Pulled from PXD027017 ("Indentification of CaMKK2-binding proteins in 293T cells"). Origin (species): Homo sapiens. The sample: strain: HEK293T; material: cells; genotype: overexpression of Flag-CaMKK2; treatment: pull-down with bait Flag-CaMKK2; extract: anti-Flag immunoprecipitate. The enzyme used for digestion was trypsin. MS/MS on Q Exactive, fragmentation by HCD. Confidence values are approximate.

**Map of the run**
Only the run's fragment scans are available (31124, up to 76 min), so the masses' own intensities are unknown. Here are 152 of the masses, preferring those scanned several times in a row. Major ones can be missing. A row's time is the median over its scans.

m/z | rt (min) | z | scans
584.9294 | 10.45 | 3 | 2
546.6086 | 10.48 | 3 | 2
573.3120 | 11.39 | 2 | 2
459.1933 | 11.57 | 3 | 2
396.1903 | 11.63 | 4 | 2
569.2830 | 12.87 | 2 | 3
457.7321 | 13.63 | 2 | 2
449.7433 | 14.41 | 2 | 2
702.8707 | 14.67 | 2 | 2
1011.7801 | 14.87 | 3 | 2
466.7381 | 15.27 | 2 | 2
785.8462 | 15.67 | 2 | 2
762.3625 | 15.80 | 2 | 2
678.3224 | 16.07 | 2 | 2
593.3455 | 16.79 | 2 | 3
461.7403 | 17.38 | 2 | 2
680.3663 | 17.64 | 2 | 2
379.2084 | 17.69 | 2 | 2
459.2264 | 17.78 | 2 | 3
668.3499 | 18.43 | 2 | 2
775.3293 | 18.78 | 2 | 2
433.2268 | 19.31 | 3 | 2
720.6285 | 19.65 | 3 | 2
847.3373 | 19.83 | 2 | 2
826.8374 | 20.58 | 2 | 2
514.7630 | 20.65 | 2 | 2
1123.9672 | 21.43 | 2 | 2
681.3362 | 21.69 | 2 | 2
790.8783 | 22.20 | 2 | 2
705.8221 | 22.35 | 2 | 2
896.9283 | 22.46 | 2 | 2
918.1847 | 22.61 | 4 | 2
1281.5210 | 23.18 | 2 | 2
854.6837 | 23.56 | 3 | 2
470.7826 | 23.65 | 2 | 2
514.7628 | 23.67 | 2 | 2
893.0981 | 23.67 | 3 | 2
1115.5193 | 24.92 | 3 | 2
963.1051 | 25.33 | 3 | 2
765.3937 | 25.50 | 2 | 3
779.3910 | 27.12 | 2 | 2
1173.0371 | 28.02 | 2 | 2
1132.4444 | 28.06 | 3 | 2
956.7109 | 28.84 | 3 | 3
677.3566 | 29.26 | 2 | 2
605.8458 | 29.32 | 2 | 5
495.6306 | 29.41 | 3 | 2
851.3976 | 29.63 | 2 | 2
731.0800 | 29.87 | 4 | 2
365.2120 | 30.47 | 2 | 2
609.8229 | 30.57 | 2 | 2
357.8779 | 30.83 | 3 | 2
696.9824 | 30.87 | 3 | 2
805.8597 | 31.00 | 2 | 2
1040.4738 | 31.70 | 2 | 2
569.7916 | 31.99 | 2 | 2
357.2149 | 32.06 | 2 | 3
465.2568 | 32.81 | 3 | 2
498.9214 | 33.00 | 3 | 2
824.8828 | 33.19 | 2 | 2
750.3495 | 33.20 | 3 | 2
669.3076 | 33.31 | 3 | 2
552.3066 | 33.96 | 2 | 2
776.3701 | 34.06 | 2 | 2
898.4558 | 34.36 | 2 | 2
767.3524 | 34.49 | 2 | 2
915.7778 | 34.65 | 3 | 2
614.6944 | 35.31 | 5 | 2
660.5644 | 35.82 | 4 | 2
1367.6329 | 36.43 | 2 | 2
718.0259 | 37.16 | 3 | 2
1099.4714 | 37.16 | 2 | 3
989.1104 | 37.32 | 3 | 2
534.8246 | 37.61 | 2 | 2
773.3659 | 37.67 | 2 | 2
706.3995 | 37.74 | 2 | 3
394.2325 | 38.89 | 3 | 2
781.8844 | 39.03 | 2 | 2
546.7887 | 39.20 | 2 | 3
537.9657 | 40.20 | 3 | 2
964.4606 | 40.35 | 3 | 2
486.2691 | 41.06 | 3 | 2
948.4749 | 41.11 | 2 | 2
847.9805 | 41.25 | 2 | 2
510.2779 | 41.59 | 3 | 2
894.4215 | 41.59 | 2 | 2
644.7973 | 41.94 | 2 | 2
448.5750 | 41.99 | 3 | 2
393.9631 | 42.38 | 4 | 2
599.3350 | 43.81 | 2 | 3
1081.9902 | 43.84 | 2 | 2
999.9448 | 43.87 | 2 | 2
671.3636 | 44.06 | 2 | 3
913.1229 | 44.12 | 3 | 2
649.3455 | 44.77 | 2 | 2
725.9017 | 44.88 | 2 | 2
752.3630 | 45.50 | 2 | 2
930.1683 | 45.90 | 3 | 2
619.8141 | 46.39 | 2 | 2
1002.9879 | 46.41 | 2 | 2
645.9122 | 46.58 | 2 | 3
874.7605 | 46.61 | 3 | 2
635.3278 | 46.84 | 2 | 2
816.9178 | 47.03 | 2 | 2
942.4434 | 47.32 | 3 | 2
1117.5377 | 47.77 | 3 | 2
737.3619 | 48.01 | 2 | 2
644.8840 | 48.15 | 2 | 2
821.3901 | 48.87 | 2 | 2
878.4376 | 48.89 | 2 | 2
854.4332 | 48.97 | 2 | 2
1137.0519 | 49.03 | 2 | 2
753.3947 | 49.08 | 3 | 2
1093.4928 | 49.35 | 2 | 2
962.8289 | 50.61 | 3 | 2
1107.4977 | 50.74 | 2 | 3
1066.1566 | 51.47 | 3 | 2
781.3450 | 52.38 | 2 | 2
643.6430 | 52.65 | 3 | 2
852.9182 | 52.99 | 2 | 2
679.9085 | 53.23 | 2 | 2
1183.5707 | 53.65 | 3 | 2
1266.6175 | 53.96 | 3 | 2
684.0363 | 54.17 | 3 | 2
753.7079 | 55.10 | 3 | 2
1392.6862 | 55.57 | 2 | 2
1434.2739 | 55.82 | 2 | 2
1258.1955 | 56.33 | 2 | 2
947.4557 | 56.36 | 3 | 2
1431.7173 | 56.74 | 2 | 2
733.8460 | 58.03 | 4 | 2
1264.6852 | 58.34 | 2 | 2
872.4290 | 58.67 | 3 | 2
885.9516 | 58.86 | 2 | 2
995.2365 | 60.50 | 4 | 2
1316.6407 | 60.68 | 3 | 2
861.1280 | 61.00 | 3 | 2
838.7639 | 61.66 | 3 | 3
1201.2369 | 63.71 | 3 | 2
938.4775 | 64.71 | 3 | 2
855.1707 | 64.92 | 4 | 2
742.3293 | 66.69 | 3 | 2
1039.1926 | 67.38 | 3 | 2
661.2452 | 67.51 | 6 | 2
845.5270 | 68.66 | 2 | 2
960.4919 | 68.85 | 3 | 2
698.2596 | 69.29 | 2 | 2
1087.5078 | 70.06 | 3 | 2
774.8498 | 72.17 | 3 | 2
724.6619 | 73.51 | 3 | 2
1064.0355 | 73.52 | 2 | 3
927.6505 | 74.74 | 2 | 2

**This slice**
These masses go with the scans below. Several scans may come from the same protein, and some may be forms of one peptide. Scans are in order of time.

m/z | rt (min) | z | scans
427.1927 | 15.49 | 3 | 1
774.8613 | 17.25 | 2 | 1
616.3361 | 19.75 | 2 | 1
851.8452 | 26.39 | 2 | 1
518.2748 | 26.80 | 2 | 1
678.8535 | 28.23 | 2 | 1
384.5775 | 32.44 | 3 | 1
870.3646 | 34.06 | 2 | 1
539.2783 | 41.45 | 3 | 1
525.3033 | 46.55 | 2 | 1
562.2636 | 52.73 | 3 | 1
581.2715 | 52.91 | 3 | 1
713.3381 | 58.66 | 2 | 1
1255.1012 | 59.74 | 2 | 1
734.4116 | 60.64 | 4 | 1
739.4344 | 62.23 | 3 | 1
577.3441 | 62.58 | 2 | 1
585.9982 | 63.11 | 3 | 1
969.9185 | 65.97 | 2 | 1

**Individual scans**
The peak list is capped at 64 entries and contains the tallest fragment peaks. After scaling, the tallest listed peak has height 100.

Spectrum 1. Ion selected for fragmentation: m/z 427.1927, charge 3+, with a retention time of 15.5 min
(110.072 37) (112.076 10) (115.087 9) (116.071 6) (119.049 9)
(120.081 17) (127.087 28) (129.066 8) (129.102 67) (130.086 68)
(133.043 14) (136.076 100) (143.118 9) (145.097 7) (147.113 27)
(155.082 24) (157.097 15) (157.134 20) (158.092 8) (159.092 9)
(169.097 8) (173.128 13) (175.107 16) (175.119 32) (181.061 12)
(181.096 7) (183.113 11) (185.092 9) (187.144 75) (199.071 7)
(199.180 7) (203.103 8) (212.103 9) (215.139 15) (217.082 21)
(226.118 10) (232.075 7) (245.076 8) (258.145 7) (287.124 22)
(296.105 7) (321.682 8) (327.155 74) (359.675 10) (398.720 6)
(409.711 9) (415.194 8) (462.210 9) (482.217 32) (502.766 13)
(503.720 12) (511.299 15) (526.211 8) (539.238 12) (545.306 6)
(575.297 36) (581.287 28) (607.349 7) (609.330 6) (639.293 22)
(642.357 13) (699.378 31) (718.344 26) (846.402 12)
Peptide call: TTAC[+57.0215]QHVFC[+57.0215]R, 99%
Explained peaks: imm. H at 110.07 | imm. F at 120.08 | imm. C(cam) at 133.04 | y1-NH3 at 158.09 | a2 at 175.11 | y1 at 175.12 | b2-H2O at 185.09 | b2 at 203.10 | y5²⁺ at 359.68 | y6-NH3²⁺ at 415.19 | y3 at 482.22 | y7²⁺ at 503.72 | y8²⁺ at 539.24 | y4 at 581.29 | y5 at 718.34 | y6 at 846.40

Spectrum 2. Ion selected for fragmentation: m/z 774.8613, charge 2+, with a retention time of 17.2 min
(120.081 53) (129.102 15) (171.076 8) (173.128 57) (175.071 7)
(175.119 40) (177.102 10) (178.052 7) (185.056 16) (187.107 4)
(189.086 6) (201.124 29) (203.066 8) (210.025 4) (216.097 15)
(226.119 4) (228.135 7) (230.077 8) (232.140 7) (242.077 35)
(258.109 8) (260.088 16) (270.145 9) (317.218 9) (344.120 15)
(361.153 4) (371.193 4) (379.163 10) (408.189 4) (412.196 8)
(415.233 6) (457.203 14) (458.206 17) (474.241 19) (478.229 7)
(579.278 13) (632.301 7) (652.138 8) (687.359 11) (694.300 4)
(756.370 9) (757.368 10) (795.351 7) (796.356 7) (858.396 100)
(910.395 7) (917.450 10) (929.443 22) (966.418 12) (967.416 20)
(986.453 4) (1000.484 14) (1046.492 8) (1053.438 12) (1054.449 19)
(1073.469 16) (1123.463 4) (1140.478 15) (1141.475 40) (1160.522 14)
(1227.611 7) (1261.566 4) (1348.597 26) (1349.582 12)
Peptide call: TVSTSSQPEENVDR, 99%
Explained peaks: a2 at 173.13 | y1 at 175.12 | b2 at 201.12 | b3-H2O at 270.15 | b4-H2O at 371.19 | y5 at 632.30 | y7 at 858.40 | y8 at 986.45 | y11 at 1261.57 | y12 at 1348.60

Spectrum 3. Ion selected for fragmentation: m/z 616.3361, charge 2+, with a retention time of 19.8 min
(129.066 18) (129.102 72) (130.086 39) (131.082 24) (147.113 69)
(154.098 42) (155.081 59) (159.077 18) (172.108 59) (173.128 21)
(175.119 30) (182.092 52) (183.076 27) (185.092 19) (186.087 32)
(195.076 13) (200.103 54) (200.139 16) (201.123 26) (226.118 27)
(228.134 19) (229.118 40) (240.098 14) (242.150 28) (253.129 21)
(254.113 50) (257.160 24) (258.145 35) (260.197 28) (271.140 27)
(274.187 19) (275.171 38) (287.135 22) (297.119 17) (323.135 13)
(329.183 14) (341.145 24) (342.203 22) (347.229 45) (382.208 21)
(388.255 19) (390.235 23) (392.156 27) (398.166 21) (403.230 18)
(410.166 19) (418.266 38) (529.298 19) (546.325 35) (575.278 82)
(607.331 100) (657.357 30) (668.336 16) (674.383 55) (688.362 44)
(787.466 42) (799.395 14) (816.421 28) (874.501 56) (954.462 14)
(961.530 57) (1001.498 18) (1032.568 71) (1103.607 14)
Peptide call: QAASSLQQASLK, 99%
Explained peaks: y1-H2O at 129.10 | y1-NH3 at 130.09 | internal-AS-CO at 131.08 | y1 at 147.11 | internal-AS at 159.08 | a2 at 172.11 | internal-SL-CO at 173.13 | b2-H2O at 182.09 | b2-NH3 at 183.08 | b2 at 200.10 | internal-SL at 201.12 | internal-LQ at 242.15 | b3-H2O at 253.13 | b3-NH3 at 254.11 | y2 at 260.20 | b3 at 271.14 | internal-QAS at 287.14 | y6-NH3²⁺ at 329.18 | b4-NH3 at 341.15 | y3 at 347.23 | y4 at 418.27 | y5-NH3 at 529.30 | y5 at 546.33 | parent-H2O²⁺ at 607.33 | y6-NH3 at 657.36 | b7-H2O at 668.34 | y6 at 674.38 | y7 at 787.47 | y8 at 874.50 | b10-H2O at 954.46 | y9 at 961.53 | y10 at 1032.57 | y11 at 1103.61

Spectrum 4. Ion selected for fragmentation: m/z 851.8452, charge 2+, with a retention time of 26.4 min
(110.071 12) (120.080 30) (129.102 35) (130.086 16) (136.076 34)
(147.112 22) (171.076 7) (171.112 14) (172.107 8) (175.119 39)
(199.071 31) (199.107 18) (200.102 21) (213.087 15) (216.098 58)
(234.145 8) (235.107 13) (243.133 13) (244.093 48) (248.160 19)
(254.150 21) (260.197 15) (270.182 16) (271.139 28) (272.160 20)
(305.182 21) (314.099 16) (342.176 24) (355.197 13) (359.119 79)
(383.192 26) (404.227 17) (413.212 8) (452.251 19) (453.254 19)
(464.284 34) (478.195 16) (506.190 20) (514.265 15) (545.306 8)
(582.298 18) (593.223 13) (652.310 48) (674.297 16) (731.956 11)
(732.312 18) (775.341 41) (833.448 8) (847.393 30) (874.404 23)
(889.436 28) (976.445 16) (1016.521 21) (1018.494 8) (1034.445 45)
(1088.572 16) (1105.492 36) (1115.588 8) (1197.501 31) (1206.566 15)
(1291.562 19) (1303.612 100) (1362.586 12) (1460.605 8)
Peptide call: [+57.0215]-GEDFYC[+57.0215]VTC[+57.0215]HETK, 55%; GE[+57.0215]DFYC[+57.0215]VTC[+57.0215]HETK, 15%; something unlisted, 30%
Explained peaks under the best match: imm. H at 110.07 | imm. F at 120.08 | y1-H2O at 129.10 | y1-NH3 at 130.09 | imm. Y at 136.08 | y1 at 147.11 | a2 at 216.10 | b2 at 244.09 | y2 at 248.16 | b3 at 359.12 | a4 at 478.20 | b4 at 506.19 | y4 at 514.27 | y5 at 674.30 | y6 at 775.34 | y7 at 874.40 | y8 at 1034.45 | y9 at 1197.50

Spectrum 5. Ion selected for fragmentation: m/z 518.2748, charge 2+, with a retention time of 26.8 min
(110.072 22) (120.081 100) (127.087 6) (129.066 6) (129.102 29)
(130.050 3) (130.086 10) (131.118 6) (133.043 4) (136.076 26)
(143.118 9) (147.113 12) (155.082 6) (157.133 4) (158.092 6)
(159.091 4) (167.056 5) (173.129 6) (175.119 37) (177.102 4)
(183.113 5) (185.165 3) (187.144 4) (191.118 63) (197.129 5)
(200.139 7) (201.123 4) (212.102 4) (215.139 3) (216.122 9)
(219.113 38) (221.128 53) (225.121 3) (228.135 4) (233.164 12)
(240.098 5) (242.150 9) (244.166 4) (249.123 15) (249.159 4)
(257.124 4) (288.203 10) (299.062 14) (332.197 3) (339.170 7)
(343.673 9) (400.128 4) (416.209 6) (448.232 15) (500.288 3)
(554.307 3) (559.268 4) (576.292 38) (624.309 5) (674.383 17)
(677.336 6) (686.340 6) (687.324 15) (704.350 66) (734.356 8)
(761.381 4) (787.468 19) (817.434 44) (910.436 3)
Peptide call: AFIQQC[+57.0215]IR, 99%
Explained peaks: imm. F at 120.08 | imm. C(cam) at 133.04 | y1-NH3 at 158.09 | y1 at 175.12 | a2 at 191.12 | b2 at 219.11 | internal-IQ at 242.15 | internal-QQ at 257.12 | y2 at 288.20 | b3 at 332.20 | y3 at 448.23 | y4-NH3 at 559.27 | y4 at 576.29 | y5-NH3 at 687.32 | y5 at 704.35 | y6 at 817.43

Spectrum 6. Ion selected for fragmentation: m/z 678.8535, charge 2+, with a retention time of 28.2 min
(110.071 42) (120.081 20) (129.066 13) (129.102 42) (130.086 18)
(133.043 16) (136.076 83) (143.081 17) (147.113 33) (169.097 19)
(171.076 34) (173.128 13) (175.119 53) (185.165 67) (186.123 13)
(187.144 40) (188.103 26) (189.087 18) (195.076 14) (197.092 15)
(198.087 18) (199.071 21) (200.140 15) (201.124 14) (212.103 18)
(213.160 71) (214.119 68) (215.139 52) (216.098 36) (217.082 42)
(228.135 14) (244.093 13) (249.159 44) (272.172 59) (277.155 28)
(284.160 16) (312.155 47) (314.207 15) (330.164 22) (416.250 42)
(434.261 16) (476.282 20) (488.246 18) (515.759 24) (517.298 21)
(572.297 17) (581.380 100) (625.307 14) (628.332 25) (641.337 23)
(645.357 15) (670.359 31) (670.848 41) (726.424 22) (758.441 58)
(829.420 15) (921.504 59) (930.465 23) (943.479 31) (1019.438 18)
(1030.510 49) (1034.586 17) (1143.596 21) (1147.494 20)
Peptide call: VNLSGC[+57.0215]HLTSLR, 99%
Explained peaks: imm. H at 110.07 | imm. C(cam) at 133.04 | y1 at 175.12 | a2 at 186.12 | b2-NH3 at 197.09 | b2 at 214.12 | y4 at 476.28 | y9²⁺ at 515.76 | y10²⁺ at 572.30 | y6 at 726.42 | y8 at 943.48 | y9 at 1030.51 | y10 at 1143.60

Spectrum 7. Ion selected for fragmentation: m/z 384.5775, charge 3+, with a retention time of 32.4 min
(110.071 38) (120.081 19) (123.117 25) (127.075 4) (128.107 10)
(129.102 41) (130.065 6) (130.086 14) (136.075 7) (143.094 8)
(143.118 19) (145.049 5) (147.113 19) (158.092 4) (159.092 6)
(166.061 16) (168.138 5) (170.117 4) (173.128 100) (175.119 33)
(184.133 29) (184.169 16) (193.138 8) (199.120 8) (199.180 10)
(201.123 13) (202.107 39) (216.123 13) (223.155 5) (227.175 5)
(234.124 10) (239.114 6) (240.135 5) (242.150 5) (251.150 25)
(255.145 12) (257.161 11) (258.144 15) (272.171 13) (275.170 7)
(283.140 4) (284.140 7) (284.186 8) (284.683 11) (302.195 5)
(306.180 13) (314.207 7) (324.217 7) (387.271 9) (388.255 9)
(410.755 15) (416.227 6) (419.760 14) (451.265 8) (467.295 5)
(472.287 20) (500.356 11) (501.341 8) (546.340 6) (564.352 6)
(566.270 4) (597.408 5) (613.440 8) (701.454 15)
Peptide call: SLIHTVLLQK, 99%
Explained peaks: imm. H at 110.07 | y1-H2O at 129.10 | y1-NH3 at 130.09 | y1 at 147.11 | a2 at 173.13 | b2 at 201.12 | y2-H2O at 257.16 | y2-NH3 at 258.14 | y2 at 275.17 | b3 at 314.21 | y3 at 388.26 | y7-H2O²⁺ at 410.76 | y7²⁺ at 419.76 | b4 at 451.27 | y8-H2O²⁺ at 467.30 | y4 at 501.34 | y6 at 701.45

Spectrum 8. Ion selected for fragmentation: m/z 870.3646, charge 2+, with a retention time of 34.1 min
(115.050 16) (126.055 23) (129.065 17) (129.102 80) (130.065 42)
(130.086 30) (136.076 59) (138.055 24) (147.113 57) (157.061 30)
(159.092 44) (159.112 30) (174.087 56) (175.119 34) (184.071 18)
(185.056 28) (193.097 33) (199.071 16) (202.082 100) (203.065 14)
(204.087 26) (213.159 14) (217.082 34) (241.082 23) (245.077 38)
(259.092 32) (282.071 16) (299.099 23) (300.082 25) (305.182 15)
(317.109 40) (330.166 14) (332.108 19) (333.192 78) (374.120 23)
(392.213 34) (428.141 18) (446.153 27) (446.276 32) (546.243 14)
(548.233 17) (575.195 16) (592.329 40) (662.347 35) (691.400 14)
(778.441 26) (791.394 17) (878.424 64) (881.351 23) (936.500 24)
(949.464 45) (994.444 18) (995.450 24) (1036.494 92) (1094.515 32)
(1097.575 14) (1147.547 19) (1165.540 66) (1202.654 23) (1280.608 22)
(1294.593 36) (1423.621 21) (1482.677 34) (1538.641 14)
Peptide call: NSDEEESASESELWK, 99%
Explained peaks: y1-H2O at 129.10 | y1-NH3 at 130.09 | y1 at 147.11 | imm. W at 159.09 | a2 at 174.09 | b2-H2O at 184.07 | b2-NH3 at 185.06 | internal-ES-H2O at 199.07 | b2 at 202.08 | internal-SD at 203.07 | internal-ES at 217.08 | internal-EE-H2O at 241.08 | internal-DE at 245.08 | internal-EE at 259.09 | b3-H2O at 299.10 | b3-NH3 at 300.08 | b3 at 317.11 | internal-SEL at 330.17 | internal-SDE at 332.11 | y2 at 333.19 | internal-DEE at 374.12 | b4-H2O at 428.14 | b4 at 446.15 | y3 at 446.28 | b5 at 575.20 | y5 at 662.35 | y6 at 791.39 | y7 at 878.42 | y8 at 949.46 | y9 at 1036.49 | y10 at 1165.54 | y12 at 1423.62 | y13 at 1538.64

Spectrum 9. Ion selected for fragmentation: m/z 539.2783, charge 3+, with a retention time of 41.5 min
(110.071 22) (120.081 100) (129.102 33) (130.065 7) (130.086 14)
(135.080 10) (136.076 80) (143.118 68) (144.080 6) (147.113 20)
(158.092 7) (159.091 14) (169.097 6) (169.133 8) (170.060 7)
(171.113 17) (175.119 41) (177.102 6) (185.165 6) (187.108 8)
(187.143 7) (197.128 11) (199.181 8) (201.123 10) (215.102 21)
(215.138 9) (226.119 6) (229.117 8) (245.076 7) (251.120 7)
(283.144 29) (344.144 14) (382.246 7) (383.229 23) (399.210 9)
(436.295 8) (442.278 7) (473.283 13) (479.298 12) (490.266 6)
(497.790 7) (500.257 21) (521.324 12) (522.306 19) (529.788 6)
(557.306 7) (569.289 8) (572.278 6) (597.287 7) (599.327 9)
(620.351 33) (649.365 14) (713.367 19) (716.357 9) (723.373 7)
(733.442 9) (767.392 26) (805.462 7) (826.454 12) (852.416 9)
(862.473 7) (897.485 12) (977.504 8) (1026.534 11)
Peptide call: GLSGFQEALNVTSHR, 99%
Explained peaks: imm. H at 110.07 | imm. F at 120.08 | a2 at 143.12 | y1-NH3 at 158.09 | b2 at 171.11 | y1 at 175.12 | y3 at 399.21 | y4 at 500.26 | y10-NH3²⁺ at 569.29 | b6-H2O at 572.28 | y5 at 599.33 | y6 at 713.37 | y7 at 826.45 | y8 at 897.49 | y9 at 1026.53

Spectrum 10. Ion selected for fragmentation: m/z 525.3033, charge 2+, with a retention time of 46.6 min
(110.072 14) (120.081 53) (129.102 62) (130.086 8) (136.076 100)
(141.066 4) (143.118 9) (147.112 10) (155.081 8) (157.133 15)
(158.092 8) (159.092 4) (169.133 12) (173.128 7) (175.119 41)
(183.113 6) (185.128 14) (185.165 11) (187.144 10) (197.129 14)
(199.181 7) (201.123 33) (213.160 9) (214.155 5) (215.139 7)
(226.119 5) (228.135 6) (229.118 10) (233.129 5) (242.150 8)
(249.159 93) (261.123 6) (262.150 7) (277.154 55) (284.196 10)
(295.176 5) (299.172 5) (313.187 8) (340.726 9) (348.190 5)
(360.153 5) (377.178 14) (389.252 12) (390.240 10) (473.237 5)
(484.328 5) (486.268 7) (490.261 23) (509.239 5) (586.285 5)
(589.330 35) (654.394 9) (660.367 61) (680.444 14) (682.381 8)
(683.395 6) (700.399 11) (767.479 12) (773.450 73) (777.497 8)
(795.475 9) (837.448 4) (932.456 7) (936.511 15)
Peptide call: LYLAVLSDR, 99%
Explained peaks: imm. Y at 136.08 | internal-LA-CO at 157.13 | y1-NH3 at 158.09 | internal-LS-CO at 173.13 | y1 at 175.12 | internal-LS-H2O at 183.11 | internal-LA at 185.13 | internal-VL-CO at 185.17 | internal-LS at 201.12 | internal-VL at 213.16 | a2 at 249.16 | b2 at 277.15 | internal-LAV at 284.20 | internal-YLA at 348.19 | y3-NH3 at 360.15 | y3 at 377.18 | b3 at 390.24 | y4-NH3 at 473.24 | y4 at 490.26 | y5 at 589.33 | y6 at 660.37 | y7 at 773.45 | y8 at 936.51

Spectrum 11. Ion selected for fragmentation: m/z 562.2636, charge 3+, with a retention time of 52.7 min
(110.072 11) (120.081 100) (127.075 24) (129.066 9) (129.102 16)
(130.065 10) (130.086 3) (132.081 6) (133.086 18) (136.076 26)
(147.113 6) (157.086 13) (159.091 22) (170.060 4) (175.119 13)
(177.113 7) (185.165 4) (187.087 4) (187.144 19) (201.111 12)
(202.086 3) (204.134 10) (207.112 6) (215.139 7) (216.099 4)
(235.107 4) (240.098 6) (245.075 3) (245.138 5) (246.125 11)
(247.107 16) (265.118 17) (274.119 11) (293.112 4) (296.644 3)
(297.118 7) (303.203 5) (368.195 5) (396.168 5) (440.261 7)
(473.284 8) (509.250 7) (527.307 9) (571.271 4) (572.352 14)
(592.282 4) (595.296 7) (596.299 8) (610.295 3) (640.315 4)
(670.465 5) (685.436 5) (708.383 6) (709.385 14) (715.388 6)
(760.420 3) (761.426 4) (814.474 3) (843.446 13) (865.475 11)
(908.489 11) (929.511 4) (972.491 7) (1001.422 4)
Peptide call: EYFSWEGAFQHVGK, 99%
Explained peaks: imm. H at 110.07 | imm. F at 120.08 | y1-H2O at 129.10 | y1-NH3 at 130.09 | imm. Y at 136.08 | y1 at 147.11 | imm. W at 159.09 | y2 at 204.13 | a2 at 265.12 | b2 at 293.11 | y3 at 303.20 | y4 at 440.26 | y10-NH3²⁺ at 571.27 | y6 at 715.39 | y8 at 843.45 | y9 at 972.49

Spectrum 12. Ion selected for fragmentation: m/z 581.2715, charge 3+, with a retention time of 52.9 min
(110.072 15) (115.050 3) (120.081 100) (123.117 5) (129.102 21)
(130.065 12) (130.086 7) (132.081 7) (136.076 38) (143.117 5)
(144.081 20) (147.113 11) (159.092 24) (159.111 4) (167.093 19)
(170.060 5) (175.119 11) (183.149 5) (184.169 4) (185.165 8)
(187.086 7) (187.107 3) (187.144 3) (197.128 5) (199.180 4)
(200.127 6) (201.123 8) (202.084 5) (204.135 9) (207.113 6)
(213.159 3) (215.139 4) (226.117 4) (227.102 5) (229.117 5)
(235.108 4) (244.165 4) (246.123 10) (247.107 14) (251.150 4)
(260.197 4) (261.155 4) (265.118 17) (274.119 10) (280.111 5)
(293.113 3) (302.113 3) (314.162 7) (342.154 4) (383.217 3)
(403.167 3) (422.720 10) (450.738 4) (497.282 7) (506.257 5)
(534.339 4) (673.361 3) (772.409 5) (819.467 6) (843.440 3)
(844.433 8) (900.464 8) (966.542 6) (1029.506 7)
Compared with scan 11, this peptide measures about 57.02 Da heavier. Recurring here: that scan's b2, y1 and y2. Shifted by that mass: that scan's y4 to 497.28, y6 to 772.41, y8 to 900.46, y9 to 1029.51.
Peptide call: EYFSWEGAFQH[+57.0215]VGK, 70%; something unlisted, 30%
Explained peaks: imm. H at 110.07 | imm. F at 120.08 | y1-H2O at 129.10 | y1-NH3 at 130.09 | imm. Y at 136.08 | y1 at 147.11 | imm. W at 159.09 | y2-NH3 at 187.11 | y2 at 204.14 | internal-FS-CO at 207.11 | internal-FS at 235.11 | internal-SW-CO at 246.12 | a2 at 265.12 | internal-SW at 274.12 | b2 at 293.11 | y8²⁺ at 450.74 | y4 at 497.28 | y9-H2O²⁺ at 506.26 | y6 at 772.41 | y7 at 843.44 | y8 at 900.46 | y9 at 1029.51

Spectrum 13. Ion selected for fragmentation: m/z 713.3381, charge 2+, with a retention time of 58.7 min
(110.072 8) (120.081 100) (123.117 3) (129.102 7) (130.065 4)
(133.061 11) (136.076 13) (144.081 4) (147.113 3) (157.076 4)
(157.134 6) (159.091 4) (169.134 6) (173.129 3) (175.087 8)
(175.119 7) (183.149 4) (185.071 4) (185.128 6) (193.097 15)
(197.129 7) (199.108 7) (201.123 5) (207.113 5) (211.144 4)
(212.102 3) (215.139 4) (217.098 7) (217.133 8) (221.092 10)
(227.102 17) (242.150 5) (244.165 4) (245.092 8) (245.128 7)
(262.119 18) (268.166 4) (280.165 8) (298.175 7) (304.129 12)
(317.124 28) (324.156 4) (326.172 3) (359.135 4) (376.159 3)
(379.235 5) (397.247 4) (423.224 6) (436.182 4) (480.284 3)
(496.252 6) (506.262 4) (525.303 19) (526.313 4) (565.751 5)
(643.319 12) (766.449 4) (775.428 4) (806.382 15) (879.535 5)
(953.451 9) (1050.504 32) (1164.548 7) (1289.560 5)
Peptide call: FNNPFYFSFSR, 90%
Explained peaks: imm. F at 120.08 | imm. Y at 136.08 | y1 at 175.12 | internal-NP at 212.10 | internal-PF-CO at 217.13 | b2-NH3 at 245.09 | internal-PF at 245.13 | b2 at 262.12 | b3-NH3 at 359.14 | b3 at 376.16 | y4 at 496.25 | y5 at 643.32 | y6 at 806.38 | y7 at 953.45 | y8 at 1050.50 | y9 at 1164.55

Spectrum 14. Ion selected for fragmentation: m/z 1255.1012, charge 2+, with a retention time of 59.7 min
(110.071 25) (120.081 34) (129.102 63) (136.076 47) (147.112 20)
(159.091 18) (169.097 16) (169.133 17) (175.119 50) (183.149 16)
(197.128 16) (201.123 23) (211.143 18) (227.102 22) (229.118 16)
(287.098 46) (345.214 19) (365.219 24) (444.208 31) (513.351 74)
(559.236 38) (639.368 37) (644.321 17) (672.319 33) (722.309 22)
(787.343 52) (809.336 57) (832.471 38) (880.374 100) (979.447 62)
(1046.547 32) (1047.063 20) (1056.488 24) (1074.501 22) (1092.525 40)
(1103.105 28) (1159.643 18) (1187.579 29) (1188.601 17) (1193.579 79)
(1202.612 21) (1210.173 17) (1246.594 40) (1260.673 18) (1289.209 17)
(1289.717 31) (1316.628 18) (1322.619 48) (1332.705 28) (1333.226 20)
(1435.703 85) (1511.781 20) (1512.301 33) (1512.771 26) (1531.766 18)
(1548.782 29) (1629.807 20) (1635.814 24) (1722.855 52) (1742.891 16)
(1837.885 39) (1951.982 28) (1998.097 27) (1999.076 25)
Peptide call: KAEDDIDSSILETLVASC[+57.0215]C[+57.0215]NLR, 99%
Explained peaks: y1 at 175.12 | internal-SI at 201.12 | internal-DI at 229.12 | b4 at 444.21 | b5 at 559.24 | a6 at 644.32 | b6 at 672.32 | y5 at 722.31 | b7 at 787.34 | y6 at 809.34 | y7 at 880.37 | y8 at 979.45 | b10-H2O at 1056.49 | b10 at 1074.50 | y9 at 1092.53 | b11 at 1187.58 | y10 at 1193.58 | parent-NH3²⁺ at 1246.59 | b12 at 1316.63 | y11 at 1322.62 | y12 at 1435.70 | y13-NH3 at 1531.77 | y13 at 1548.78 | b15 at 1629.81 | y14 at 1635.81 | y15 at 1722.86 | y16 at 1837.89

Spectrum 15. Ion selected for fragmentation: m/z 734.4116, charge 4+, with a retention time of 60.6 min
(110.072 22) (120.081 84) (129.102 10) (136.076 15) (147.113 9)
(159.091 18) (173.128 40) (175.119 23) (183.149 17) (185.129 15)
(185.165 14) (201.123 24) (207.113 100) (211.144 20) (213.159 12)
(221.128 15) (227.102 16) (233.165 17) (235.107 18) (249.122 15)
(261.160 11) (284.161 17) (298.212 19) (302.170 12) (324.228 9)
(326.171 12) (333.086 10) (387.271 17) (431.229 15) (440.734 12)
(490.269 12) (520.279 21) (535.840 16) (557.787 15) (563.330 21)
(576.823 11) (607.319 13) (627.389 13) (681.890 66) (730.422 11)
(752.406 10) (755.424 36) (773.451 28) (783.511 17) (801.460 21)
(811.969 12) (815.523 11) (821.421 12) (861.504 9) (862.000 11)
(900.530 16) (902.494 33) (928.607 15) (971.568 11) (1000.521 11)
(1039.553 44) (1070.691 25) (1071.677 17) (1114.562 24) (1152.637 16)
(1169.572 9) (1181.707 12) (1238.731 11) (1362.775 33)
Peptide call: SFQAERPALNVVIFPLLHEGLTDVIR, 99%
Explained peaks: imm. H at 110.07 | imm. F at 120.08 | y1 at 175.12 | internal-PL-CO at 183.15 | internal-AL at 185.13 | internal-VI-CO at 185.17 | a2 at 207.11 | internal-PL at 211.14 | internal-VI at 213.16 | internal-IF-CO at 233.17 | b2 at 235.11 | internal-IF at 261.16 | internal-PLL at 324.23 | y3 at 387.27 | y9²⁺ at 520.28 | b10²⁺ at 557.79 | y10²⁺ at 576.82 | b11²⁺ at 607.32 | y12²⁺ at 681.89 | y13²⁺ at 755.42 | y7 at 773.45 | y14²⁺ at 811.97 | y15²⁺ at 861.50 | y15²⁺+i at 862.00 | y8 at 902.49 | b9 at 1000.52 | y9 at 1039.55 | b10 at 1114.56 | y10 at 1152.64 | y12 at 1362.78

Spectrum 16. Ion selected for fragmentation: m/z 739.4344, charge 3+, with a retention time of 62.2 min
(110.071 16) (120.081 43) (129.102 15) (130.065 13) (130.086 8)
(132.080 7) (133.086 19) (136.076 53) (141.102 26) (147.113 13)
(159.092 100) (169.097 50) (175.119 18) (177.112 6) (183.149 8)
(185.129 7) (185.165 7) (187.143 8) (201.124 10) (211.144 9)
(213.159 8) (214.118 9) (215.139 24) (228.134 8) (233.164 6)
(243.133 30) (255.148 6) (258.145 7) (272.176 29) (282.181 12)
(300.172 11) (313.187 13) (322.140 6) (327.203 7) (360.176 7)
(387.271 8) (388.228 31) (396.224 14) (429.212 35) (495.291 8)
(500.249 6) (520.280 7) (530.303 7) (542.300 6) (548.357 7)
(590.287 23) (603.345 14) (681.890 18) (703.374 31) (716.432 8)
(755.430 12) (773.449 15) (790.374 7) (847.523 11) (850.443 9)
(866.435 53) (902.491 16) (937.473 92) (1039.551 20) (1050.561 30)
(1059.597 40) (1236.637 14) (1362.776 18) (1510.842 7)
Compared with scan 15, this peptide measures about 718.34 Da lighter. The peaks in common include that scan's y3, y7, y8, y9, y9²⁺, y12, y12²⁺ and y13²⁺. Moved by the same mass: that scan's b9 to 282.18 (b3 here), b10 to 396.22 (b4 here).
Peptide call: PALNVVIFPLLHEGLTDVIR, 99%
Explained peaks: imm. H at 110.07 | imm. F at 120.08 | a2 at 141.10 | b2 at 169.10 | y1 at 175.12 | b3 at 282.18 | internal-NVV at 313.19 | internal-LNV at 327.20 | y3 at 387.27 | b4 at 396.22 | b5 at 495.29 | y9²⁺ at 520.28 | y5 at 603.35 | y12²⁺ at 681.89 | y6 at 716.43 | y13²⁺ at 755.43 | y7 at 773.45 | y8 at 902.49 | y9 at 1039.55 | y12 at 1362.78

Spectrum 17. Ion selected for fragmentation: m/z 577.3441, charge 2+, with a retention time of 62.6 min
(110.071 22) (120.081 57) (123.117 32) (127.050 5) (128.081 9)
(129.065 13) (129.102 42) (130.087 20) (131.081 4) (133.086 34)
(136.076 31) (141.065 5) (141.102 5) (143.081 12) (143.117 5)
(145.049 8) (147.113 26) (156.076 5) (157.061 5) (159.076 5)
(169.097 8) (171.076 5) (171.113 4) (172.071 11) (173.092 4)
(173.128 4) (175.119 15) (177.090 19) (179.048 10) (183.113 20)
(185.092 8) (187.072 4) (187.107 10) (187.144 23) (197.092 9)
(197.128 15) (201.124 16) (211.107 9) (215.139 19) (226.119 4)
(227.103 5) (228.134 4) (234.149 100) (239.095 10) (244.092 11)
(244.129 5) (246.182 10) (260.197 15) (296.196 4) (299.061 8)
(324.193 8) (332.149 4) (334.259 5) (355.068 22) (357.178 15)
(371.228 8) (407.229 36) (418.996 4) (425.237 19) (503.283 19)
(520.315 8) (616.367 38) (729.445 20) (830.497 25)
Peptide call: [-17.0265]-QVITLLNELK, 99%
Explained peaks: y1-H2O at 129.10 | y1-NH3 at 130.09 | y1 at 147.11 | a2 at 183.11 | b2 at 211.11 | y2 at 260.20 | a3 at 296.20 | b3 at 324.19 | internal-LNE at 357.18 | y3-H2O at 371.23 | b4-H2O at 407.23 | b4 at 425.24 | y4 at 503.28 | b5-H2O at 520.32 | y5 at 616.37 | y6 at 729.45 | y7 at 830.50

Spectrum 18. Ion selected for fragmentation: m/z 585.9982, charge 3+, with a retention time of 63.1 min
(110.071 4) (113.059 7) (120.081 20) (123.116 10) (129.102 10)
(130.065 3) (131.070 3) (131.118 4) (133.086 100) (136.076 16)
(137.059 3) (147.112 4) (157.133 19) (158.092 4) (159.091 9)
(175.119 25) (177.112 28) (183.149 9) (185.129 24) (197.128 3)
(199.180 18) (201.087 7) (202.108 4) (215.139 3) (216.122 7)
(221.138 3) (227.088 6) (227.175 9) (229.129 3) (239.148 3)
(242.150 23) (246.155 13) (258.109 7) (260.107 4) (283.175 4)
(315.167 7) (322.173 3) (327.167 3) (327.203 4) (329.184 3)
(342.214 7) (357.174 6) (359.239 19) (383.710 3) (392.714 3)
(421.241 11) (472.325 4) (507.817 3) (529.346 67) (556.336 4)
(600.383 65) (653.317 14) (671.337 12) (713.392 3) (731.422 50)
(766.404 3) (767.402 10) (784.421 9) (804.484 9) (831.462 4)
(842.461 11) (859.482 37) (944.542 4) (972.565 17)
Peptide call: IAEGVNSLLQMAGLLAR, 99%
Explained peaks: a2 at 157.13 | y1-NH3 at 158.09 | y1 at 175.12 | b2 at 185.13 | internal-LL-CO at 199.18 | internal-AE at 201.09 | internal-LL at 227.18 | y2-NH3 at 229.13 | internal-LQ at 242.15 | y2 at 246.16 | internal-AEG at 258.11 | internal-QM at 260.11 | internal-NSL at 315.17 | y3-NH3 at 342.21 | internal-AEGV at 357.17 | y3 at 359.24 | y4 at 472.33 | y5 at 529.35 | y6 at 600.38 | b7 at 671.34 | y14-NH3²⁺ at 713.39 | y7 at 731.42 | b8-H2O at 766.40 | b8 at 784.42 | y8-NH3 at 842.46 | y8 at 859.48 | y9 at 972.57

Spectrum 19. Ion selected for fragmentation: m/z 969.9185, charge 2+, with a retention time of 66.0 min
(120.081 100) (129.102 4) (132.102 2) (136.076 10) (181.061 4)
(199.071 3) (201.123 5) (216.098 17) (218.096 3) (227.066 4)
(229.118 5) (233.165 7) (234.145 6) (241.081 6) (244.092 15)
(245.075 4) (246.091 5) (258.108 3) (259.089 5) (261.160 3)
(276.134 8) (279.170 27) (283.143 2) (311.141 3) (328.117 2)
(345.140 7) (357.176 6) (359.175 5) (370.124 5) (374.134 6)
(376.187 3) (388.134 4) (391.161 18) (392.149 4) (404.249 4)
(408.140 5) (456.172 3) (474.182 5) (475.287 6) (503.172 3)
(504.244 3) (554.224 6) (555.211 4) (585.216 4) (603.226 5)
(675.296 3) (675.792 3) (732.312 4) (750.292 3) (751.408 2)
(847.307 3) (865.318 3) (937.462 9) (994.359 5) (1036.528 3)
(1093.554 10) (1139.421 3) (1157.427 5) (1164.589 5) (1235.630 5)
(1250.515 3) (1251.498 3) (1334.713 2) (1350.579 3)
Peptide call: SQEEEFDEYFQDLFL, 99%
Explained peaks: imm. F at 120.08 | y1 at 132.10 | imm. Y at 136.08 | b2-NH3 at 199.07 | internal-DL-CO at 201.12 | b2 at 216.10 | internal-DE-H2O at 227.07 | internal-DL at 229.12 | internal-QD at 244.09 | internal-DE at 245.08 | internal-QE at 258.11 | y2-H2O at 261.16 | internal-FQ at 276.13 | y2 at 279.17 | internal-YF-CO at 283.14 | internal-YF at 311.14 | b3-NH3 at 328.12 | b3 at 345.14 | internal-QDL at 357.18 | internal-EEE-H2O at 370.12 | internal-DLF at 376.19 | internal-EEE at 388.13 | internal-FQD at 391.16 | internal-DEY at 408.14 | b4-H2O at 456.17 | b4 at 474.18 | internal-FQDL at 504.24 | internal-YFQD at 554.22 | internal-FDEY at 555.21 | b5-H2O at 585.22 | b5 at 603.23 | b6 at 750.29 | b7-H2O at 847.31 | b7 at 865.32 | b8 at 994.36 | b9-H2O at 1139.42 | b9 at 1157.43

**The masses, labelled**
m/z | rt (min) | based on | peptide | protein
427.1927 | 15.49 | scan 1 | TTAC[+57.0215]QHVFC[+57.0215]R | RNF138
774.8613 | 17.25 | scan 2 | TVSTSSQPEENVDR | ABL2
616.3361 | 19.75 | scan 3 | QAASSLQQASLK | HSPA9
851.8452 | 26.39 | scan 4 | [+57.0215]-GEDFYC[+57.0215]VTC[+57.0215]HETK (uncertain) | FHL1 (or a close relative), if the peptide is right
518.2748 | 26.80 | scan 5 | AFIQQC[+57.0215]IR | NDC80
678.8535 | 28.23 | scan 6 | VNLSGC[+57.0215]HLTSLR | FBXL18
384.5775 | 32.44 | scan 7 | SLIHTVLLQK | FBXL18
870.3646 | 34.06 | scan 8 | NSDEEESASESELWK | FRA10AC1
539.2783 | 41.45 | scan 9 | GLSGFQEALNVTSHR | TNIK
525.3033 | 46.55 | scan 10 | LYLAVLSDR | FBXL18
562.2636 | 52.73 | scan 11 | EYFSWEGAFQHVGK | EEF1G
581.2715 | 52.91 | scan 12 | EYFSWEGAFQH[+57.0215]VGK (uncertain) | EEF1G, if the peptide is right
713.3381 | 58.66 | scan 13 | FNNPFYFSFSR | FBXL18
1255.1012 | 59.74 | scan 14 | KAEDDIDSSILETLVASC[+57.0215]C[+57.0215]NLR | FBXL18
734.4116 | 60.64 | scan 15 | SFQAERPALNVVIFPLLHEGLTDVIR | FBXL18
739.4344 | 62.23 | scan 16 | PALNVVIFPLLHEGLTDVIR | FBXL18
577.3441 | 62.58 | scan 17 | [-17.0265]-QVITLLNELK | ACAA1
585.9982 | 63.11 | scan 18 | IAEGVNSLLQMAGLLAR | RFC2
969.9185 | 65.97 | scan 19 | SQEEEFDEYFQDLFL | FRA10AC1

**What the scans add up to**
- Scans 6, 7, 10, 13, 14, 15 and 16: 7 peptides of F-box/LRR-repeat protein 18 (FBXL18, Q96ME1). These scans cover residues 67-76, 124-135, 249-257, 313-323, 365-386 and 667-692 of its 718 residues.
- Scans 8 and 19: 2 peptides of Protein FRA10AC1 (FRA10AC1, Q70Z53). These scans cover residues 277-291 and 301-315 of its 315 residues.